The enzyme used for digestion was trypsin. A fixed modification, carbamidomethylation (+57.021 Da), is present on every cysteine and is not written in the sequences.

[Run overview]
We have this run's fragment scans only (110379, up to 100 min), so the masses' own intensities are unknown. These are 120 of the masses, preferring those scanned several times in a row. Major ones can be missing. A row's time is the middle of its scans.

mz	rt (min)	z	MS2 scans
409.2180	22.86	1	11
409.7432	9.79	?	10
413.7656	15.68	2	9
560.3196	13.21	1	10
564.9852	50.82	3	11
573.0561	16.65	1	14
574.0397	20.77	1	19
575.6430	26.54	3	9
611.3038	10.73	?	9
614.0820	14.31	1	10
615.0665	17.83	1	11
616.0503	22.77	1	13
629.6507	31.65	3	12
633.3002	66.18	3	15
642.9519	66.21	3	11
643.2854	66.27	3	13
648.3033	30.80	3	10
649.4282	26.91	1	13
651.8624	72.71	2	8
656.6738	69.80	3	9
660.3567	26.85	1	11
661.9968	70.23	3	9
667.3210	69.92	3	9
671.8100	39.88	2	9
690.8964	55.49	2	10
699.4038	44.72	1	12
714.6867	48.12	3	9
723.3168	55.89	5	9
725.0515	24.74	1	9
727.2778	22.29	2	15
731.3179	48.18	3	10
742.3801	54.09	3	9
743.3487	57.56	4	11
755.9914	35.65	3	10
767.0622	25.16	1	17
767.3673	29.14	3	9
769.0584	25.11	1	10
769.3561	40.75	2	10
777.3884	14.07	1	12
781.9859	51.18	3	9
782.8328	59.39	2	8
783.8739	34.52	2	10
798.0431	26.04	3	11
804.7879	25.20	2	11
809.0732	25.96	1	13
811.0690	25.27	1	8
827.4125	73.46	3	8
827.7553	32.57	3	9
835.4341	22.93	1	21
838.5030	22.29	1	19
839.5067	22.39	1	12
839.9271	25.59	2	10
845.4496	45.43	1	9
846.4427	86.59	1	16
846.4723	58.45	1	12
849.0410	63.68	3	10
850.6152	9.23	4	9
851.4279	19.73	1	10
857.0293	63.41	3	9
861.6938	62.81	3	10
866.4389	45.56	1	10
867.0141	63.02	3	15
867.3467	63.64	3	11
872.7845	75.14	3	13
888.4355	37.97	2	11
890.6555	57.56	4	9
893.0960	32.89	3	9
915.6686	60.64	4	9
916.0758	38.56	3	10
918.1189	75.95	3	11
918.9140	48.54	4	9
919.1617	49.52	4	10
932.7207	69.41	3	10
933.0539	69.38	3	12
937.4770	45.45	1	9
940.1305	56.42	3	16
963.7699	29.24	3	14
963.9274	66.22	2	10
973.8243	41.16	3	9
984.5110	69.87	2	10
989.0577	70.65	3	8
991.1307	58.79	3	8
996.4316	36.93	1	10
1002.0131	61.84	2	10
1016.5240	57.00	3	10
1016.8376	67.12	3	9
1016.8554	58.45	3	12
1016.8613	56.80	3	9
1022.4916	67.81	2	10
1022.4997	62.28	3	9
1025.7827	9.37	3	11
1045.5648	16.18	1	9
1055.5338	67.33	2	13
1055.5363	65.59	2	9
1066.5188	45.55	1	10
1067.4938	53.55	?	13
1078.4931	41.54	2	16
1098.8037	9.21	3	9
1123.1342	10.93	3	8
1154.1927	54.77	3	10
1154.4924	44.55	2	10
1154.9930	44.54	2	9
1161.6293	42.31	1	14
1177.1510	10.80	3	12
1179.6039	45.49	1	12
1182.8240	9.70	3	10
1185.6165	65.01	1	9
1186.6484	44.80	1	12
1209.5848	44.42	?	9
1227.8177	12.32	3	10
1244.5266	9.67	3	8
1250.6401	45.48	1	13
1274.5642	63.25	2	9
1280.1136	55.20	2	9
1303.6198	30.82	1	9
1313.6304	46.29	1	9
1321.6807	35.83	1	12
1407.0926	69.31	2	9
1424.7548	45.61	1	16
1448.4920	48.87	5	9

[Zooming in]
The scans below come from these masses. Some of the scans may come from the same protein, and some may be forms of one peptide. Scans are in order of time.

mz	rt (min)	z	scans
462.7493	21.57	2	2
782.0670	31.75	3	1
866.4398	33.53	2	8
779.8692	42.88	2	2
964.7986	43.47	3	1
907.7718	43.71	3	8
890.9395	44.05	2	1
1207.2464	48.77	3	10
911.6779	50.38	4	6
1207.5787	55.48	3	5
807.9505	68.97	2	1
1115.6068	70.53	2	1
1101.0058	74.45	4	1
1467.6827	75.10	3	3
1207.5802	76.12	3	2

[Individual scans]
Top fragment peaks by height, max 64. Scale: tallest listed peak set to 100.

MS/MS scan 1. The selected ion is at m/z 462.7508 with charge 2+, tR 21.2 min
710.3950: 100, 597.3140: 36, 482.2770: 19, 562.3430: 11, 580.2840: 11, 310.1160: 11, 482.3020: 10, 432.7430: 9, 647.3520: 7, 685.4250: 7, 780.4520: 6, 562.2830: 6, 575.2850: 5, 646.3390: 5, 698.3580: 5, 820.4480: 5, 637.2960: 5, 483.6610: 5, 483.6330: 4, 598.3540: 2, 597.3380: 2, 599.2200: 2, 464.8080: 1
Peaks accounted for:
int DGH	310.1160
y4+	482.2770
y5-NH3+	580.2840
y5+	597.3140
b6+	637.2960
y6+	710.3950
Putative peptide: DVLDGHLR (0.99)

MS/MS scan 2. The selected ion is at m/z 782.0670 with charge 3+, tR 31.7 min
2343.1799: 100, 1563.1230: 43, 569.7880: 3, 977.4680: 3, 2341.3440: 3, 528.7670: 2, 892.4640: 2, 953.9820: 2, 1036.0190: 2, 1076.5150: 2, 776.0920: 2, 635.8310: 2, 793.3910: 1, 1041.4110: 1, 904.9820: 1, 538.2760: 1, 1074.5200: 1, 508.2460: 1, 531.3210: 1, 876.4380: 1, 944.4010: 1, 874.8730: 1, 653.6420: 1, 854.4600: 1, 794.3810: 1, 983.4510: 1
Peaks accounted for:
y4+	508.2460
b10-H2O++	569.7880
b7+	793.3910
b8+	892.4640
y8+	977.4680
y9+	1074.5200
precursor+	2343.1799
Putative peptide: GQPREPQVYTLPPSREEMTK with an M+1 precursor (0.35); or GQ(+0.98)PREPQVYTLPPSREEMTK (0.30); or GQPREPQ(+0.98)VYTLPPSREEMTK (0.25)

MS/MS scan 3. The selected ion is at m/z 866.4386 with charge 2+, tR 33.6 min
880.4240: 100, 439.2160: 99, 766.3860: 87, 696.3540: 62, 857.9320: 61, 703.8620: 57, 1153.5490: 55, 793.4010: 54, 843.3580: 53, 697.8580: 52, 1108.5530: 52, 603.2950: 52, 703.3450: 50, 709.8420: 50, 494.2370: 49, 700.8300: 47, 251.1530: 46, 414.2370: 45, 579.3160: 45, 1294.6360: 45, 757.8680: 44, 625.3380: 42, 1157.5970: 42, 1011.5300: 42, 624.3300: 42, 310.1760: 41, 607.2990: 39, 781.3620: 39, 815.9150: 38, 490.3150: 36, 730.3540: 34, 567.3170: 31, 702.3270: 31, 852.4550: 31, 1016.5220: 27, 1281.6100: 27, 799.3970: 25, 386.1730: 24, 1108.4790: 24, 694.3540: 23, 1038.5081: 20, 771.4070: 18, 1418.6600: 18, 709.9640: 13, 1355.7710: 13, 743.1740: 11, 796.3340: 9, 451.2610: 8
Peaks accounted for:
b4+	451.2610
y5+	607.2990
y6+	694.3540
b7+	696.3540
y14-H2O++	700.8300
y14++	709.8420
y15-NH3++	757.8680
y15++	766.3860
y7+	781.3620
y16++	815.9150
precursor-NH3++	857.9320
b11+	1038.5081
y13+	1281.6100
y14+	1418.6600
Putative peptide: TVLHTGSAPSSSTPFN(+0.98)K (0.85)

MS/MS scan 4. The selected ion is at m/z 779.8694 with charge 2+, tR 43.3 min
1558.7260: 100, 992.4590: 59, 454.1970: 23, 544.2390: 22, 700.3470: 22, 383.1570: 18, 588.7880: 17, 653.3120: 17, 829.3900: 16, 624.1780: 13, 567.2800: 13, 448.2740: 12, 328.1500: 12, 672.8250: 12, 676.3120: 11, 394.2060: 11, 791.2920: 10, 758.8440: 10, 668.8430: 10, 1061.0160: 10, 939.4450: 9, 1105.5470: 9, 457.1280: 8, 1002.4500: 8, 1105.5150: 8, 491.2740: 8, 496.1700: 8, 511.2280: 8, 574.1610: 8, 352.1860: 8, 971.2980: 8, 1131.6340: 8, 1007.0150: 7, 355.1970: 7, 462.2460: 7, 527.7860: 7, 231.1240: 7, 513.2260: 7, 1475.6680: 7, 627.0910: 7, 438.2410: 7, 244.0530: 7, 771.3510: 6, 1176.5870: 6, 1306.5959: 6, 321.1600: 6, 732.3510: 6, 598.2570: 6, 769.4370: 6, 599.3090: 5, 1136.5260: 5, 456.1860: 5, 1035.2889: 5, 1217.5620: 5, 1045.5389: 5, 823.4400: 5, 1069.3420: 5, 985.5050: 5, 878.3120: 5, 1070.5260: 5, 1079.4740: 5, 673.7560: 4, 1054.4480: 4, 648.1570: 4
Peaks accounted for:
b4+	383.1570
b5+	454.1970
y3+	462.2460
b6+	567.2800
y9++	588.7880
y4+	599.3090
y10++	653.3120
y11-H2O++	672.8250
y5+	700.3470
precursor-NH3++	771.3510
y6+	829.3900
y7+	992.4590
b10-H2O+	1079.4740
y8+	1105.5470
y9+	1176.5870
precursor+	1558.7260
Putative peptide: VN(-17.03)GEAIYETHTWR (0.70)

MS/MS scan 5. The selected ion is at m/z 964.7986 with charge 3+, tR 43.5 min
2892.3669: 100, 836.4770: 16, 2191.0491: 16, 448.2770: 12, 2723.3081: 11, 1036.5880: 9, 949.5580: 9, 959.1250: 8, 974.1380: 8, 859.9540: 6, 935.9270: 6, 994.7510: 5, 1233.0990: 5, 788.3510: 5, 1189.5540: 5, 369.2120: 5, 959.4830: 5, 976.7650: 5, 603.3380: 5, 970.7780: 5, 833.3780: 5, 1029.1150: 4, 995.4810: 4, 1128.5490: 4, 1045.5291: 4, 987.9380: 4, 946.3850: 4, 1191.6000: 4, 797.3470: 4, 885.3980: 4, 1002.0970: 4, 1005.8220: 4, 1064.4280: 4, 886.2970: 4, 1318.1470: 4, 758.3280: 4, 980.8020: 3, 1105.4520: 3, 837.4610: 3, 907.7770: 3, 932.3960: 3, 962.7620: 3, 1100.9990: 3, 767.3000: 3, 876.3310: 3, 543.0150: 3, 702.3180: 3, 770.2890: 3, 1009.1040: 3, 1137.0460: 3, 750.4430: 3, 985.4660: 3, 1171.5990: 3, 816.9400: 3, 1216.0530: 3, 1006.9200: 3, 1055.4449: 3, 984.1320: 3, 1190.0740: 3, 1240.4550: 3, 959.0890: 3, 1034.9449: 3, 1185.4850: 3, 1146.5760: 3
Peaks accounted for:
y4+	448.2770
b7+	702.3180
y8+	836.4770
y25+++	907.7770
b9+	932.3960
y9+	949.5580
precursor-NH3+++	959.1250
y10+	1036.5880
y19++	1045.5291
y21-NH3++	1137.0460
y20+	2191.0491
precursor+	2892.3669
Putative peptide: GNSQESVTEQDSKDSTYSLSSTLTLSK (0.90)

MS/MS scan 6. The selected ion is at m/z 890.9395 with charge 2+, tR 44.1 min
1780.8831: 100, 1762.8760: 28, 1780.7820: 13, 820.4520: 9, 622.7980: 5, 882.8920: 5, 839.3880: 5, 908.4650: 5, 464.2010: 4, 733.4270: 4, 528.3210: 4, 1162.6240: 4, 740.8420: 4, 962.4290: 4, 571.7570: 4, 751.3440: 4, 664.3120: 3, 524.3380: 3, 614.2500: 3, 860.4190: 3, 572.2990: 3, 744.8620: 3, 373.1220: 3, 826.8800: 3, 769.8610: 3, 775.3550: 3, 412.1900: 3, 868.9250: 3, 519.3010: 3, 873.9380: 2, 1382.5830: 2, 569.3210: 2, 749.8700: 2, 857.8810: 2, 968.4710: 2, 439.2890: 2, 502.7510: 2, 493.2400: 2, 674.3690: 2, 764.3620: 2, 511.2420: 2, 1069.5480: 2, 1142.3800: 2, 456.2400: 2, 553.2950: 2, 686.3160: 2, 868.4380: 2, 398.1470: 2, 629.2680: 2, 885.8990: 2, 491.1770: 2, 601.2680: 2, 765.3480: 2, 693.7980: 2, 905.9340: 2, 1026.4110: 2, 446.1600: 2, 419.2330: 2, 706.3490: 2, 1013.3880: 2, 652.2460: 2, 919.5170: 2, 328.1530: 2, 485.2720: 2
Peaks accounted for:
b4+	491.1770
y4+	519.3010
b5-H2O+	601.2680
b11-H2O++	622.7980
y6+	733.4270
y7+	820.4520
y8+	919.5170
y10+	1162.6240
precursor+	1780.8831
Putative peptide: EEMTKNQ(+0.98)VSLTCLVK (0.35); or EEMTKN(+0.98)QVSLTCLVK (0.35)
Too few site-determining ions to place the modification firmly.

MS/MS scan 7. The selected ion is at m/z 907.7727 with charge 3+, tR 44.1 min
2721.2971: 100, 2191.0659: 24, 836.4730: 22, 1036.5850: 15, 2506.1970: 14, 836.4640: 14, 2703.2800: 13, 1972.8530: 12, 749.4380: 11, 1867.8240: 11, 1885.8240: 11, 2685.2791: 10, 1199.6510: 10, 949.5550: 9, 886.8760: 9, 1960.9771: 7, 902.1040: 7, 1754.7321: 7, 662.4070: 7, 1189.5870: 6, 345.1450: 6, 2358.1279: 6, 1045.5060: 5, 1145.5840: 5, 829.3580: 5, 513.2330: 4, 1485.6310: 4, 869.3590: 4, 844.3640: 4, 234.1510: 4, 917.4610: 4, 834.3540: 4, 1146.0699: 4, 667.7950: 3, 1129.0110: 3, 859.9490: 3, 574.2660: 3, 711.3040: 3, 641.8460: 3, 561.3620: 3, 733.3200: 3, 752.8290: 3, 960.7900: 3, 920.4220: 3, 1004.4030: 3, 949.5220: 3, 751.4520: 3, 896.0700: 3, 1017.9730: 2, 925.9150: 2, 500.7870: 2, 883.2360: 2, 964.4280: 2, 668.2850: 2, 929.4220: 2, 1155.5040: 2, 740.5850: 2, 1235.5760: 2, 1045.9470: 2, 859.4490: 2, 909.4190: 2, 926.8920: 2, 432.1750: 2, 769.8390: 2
Compared with scan 5, this peptide measures about 171.08 Da lighter. Recurring here: that scan's y8+, y9+, y10+, y19++ and y20+.
Peaks accounted for:
b3+	345.1450
b4+	432.1750
b5-H2O+	513.2330
y5+	561.3620
y12-H2O++	641.8460
y6+	662.4070
b12++	667.7950
b13++	711.3040
y7+	749.4380
b14-H2O++	752.8290
b15-H2O++	834.3540
y8+	836.4730
y16++	859.4490
y16++ iso1	859.9490
b16++	886.8760
precursor-NH3+++	902.1040
y9+	949.5550
b9+	1004.4030
y10+	1036.5850
y19++	1045.5060
b21-NH3++	1129.0110
y21++	1145.5840
y11+	1199.6510
b23-H2O++	1235.5760
b16-H2O+	1754.7321
b17-H2O+	1867.8240
b17+	1885.8240
y18+	1960.9771
b18+	1972.8530
y20+	2191.0659
y23+	2506.1970
precursor+	2721.2971
Putative peptide: SQESVTEQDSKDSTYSLSSTLTLSK (0.99)

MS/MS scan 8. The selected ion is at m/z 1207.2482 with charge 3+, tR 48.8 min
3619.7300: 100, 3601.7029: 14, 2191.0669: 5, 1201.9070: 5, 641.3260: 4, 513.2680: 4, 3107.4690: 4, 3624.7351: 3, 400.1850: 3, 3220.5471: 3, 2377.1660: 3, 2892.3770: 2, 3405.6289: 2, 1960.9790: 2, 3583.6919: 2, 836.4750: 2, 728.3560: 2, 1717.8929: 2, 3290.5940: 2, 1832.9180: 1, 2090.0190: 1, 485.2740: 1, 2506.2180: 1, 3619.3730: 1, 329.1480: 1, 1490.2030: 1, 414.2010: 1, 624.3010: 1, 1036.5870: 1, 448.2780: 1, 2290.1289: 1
Relative to scan 5, the neutral mass is about 727.35 Da heavier. Shared peaks include scan 5's y4+, y8+, y10+ and y20+.
Peaks accounted for:
b3+	329.1480
b4+	400.1850
int DNAL	414.2010
y4+	448.2780
a5+	485.2740
b5+	513.2680
b6-NH3+	624.3010
b6+	641.3260
b7+	728.3560
y8+	836.4750
y10+	1036.5870
y28++	1490.2030
y16+	1717.8929
y17+	1832.9180
y18+	1960.9790
y19+	2090.0190
y20+	2191.0669
y21+	2290.1289
y22+	2377.1660
y23+	2506.2180
y27+	2892.3770
y29+	3107.4690
y30+	3220.5471
y32+	3405.6289
precursor+	3619.7300
Putative peptide: VDNALQSGNSQESVTEQDSKDSTYSLSSTLTLSK (0.99)

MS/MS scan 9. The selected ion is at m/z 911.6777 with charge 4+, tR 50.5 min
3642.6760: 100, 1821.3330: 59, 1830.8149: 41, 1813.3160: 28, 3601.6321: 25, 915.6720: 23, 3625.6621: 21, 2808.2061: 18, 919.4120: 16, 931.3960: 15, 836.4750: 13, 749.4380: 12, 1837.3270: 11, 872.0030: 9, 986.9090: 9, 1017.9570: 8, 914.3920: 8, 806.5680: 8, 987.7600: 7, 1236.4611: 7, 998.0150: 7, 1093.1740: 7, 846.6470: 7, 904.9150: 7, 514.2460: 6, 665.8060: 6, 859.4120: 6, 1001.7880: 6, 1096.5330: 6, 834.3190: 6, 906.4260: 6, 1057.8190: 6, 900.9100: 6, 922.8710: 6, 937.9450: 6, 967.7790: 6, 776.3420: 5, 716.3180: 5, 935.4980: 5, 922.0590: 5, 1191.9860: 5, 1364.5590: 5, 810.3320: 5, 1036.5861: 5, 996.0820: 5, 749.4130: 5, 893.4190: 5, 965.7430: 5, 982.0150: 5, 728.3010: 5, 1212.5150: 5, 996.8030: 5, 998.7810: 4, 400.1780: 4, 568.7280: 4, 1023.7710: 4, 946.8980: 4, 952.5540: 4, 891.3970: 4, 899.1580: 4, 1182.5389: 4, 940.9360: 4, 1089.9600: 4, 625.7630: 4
Peaks accounted for:
b4+	400.1780
y7+	749.4380
y8+	836.4750
y28+++	1001.7880
y10+	1036.5861
b26+	2808.2061
Putative peptide: VDNALQSGNSQESVTEQDSKDSTYSLSSTLTLSK with an aluminium ion in place of three protons (+23.958 Da); the site is not settled (0.40)

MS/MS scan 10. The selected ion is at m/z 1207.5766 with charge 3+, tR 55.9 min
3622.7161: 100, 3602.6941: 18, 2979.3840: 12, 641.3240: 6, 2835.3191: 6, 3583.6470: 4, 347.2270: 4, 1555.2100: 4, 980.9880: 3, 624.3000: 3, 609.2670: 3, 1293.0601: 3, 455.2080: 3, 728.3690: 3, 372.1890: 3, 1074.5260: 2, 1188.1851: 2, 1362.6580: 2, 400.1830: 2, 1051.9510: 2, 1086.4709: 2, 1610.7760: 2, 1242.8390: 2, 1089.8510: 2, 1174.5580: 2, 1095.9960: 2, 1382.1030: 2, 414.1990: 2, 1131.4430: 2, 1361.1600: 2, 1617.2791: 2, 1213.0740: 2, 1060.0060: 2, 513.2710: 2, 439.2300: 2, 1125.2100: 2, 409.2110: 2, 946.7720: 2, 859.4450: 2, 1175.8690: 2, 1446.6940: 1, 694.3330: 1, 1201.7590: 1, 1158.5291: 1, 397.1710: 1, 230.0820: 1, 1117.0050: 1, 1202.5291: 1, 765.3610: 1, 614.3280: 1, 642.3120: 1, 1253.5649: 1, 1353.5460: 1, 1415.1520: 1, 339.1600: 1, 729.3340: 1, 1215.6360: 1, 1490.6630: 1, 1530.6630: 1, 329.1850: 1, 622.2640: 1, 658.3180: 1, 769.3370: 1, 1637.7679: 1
Peaks accounted for:
int LQS	329.1850
y3+	347.2270
a4+	372.1890
b4+	400.1830
int DNAL	414.1990
b5+	513.2710
b6-NH3+	624.3000
b6+	641.3240
b7+	728.3690
y16++	859.4450
y18++	980.9880
b21++	1117.0050
b23-NH3++	1202.5291
y25++	1361.1600
y27++	1446.6940
y30++	1610.7760
y31-NH3++	1637.7679
y26+	2835.3191
y28+	2979.3840
Putative peptide: VDNALQSGNSQESVTEQDSKDSTYSLSSTLTLSK with an M+1 precursor (0.85)

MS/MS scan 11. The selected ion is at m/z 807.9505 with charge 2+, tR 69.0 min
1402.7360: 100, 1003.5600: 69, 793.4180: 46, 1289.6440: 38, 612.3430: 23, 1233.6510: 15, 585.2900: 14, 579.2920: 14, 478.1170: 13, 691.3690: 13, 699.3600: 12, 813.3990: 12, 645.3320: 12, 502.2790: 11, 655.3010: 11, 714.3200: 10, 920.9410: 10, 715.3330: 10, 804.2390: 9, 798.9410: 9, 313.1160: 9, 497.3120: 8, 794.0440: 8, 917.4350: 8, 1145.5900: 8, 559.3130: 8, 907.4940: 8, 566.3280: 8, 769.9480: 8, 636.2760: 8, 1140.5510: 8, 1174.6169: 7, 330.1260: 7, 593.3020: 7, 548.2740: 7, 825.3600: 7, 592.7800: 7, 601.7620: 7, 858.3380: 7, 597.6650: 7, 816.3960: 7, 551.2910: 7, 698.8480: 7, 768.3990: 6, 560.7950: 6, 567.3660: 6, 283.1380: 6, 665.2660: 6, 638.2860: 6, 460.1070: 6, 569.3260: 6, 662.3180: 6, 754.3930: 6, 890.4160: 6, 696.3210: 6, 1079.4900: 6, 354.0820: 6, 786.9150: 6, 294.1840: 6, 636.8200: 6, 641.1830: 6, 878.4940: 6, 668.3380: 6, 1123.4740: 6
Peaks accounted for:
y8++	502.2790
y9++	559.3130
y4+	579.2920
b6+	612.3430
y11-NH3++	636.8200
y11++	645.3320
b7-H2O+	691.3690
y6+	793.4180
precursor-H2O++	798.9410
y8+	1003.5600
y10+	1174.6169
y11+	1289.6440
y12+	1402.7360
Putative peptide: LVIN(+0.98)GNPITIFQER (0.70); or LVINGN(+0.98)PITIFQER (0.05)
Too few site-determining ions to place the modification firmly.

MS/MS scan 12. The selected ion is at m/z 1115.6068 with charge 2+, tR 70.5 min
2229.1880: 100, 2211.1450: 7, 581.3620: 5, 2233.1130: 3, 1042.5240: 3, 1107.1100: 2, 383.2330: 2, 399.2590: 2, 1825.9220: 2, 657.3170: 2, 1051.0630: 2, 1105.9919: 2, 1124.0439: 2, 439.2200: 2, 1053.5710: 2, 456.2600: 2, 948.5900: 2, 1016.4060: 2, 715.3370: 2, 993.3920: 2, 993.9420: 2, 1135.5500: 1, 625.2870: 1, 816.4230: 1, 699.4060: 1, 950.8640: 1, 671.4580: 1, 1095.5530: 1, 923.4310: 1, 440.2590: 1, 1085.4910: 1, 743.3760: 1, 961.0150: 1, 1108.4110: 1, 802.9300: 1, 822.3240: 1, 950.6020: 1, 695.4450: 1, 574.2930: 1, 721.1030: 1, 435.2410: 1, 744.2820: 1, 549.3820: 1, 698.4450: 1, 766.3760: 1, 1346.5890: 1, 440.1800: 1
Peaks accounted for:
y3+	439.2200
b6-H2O+	581.3620
b7+	698.4450
y12++	766.3760
b9+	948.5900
y9-H2O+	1135.5500
precursor+	2229.1880
Putative peptide: VVSVLTVLHQDWLN(+0.98)GKEYK with an M+1 precursor (0.55)

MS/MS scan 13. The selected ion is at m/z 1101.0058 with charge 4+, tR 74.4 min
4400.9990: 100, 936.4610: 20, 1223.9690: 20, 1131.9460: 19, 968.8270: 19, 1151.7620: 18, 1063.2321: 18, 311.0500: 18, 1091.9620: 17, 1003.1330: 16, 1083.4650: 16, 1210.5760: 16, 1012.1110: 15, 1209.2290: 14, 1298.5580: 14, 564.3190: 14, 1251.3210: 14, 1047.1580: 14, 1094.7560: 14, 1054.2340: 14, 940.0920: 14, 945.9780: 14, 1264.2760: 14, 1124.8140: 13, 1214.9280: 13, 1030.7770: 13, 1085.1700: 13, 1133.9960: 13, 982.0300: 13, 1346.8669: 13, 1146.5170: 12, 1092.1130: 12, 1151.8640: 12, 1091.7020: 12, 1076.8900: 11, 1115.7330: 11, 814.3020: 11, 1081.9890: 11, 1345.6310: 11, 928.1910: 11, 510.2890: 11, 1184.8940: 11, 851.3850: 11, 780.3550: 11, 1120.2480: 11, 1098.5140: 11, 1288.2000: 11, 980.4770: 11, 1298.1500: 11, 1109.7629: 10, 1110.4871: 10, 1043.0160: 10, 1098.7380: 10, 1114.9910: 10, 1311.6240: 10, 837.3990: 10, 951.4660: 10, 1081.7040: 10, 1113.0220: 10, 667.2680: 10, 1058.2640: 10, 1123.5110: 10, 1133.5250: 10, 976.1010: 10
Peaks accounted for:
y4+	510.2890
b6+	667.2680
b7+	780.3550
b8+	851.3850
y27+++	1003.1330
y10-NH3+	1133.5250
precursor+	4400.9990
Putative peptide: GFYPSDIAVEWESN(+0.98)GQPEN(+0.98)NYKTTPPVLDSDGSFFLYSK (0.20); or GFYPSDIAVEWESN(+0.98)GQPENN(+0.98)YKTTPPVLDSDGSFFLYSK (0.20); or GFYPSDIAVEWESN(+0.98)GQ(+0.98)PENNYKTTPPVLDSDGSFFLYSK (0.10)
Too few site-determining ions to place the modification firmly.

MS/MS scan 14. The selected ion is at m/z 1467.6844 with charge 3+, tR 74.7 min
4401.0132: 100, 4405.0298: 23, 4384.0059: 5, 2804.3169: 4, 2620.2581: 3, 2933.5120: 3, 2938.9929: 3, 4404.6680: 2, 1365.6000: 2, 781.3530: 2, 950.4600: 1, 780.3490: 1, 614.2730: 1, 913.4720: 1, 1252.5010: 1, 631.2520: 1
Peaks accounted for:
b7+	780.3490
b9+	950.4600
b24++	1365.6000
y23+	2620.2581
precursor+	4401.0132
Putative peptide: GFYPSDIAVEWESN(+0.98)GQPENN(+0.98)YKTTPPVLDSDGSFFLYSK (0.20); or GFYPSDIAVEWESN(+0.98)GQPEN(+0.98)NYKTTPPVLDSDGSFFLYSK (0.20); or GFYPSDIAVEWESN(+0.98)GQPENNYKTTPPVLDSDGSFFLYSK with an M+1 precursor (0.10); or GFYPSDIAVEWESNGQPENN(+0.98)YKTTPPVLDSDGSFFLYSK with an M+1 precursor (0.05)

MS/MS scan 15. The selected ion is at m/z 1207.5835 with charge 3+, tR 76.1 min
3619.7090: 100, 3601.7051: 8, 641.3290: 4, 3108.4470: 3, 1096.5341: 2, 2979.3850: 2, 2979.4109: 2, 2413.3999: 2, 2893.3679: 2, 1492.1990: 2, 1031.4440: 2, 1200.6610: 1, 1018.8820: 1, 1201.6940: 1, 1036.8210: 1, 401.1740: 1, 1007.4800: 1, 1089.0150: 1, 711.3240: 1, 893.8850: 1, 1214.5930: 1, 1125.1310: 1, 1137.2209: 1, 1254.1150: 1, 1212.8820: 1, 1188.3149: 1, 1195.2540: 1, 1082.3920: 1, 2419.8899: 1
Peaks accounted for: none made
Putative peptide: unidentified

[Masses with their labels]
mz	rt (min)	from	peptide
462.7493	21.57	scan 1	DVLDGHLR
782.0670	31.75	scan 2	GQPREPQVYTLPPSREEMTK with an M+1 precursor (modification uncertain)
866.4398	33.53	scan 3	TVLHTGSAPSSSTPFN(+0.98)K
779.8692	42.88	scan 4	VN(-17.03)GEAIYETHTWR (uncertain)
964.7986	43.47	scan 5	GNSQESVTEQDSKDSTYSLSSTLTLSK
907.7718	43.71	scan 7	SQESVTEQDSKDSTYSLSSTLTLSK
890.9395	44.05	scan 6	EEMTKNQ(+0.98)VSLTCLVK (only a guess)
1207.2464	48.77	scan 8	VDNALQSGNSQESVTEQDSKDSTYSLSSTLTLSK
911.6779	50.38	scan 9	VDNALQSGNSQESVTEQDSKDSTYSLSSTLTLSK and an aluminium ion in place of three protons (+23.958 Da), position not fixed by the fragments (only a guess)
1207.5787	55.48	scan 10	VDNALQSGNSQESVTEQDSKDSTYSLSSTLTLSK with an M+1 precursor
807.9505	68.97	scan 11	LVIN(+0.98)GNPITIFQER (uncertain)
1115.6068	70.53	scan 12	VVSVLTVLHQDWLN(+0.98)GKEYK with an M+1 precursor (uncertain)
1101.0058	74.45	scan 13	GFYPSDIAVEWESN(+0.98)GQPEN(+0.98)NYKTTPPVLDSDGSFFLYSK (only a guess)
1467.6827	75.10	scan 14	GFYPSDIAVEWESN(+0.98)GQPENN(+0.98)YKTTPPVLDSDGSFFLYSK (only a guess)
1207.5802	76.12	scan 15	unlabelled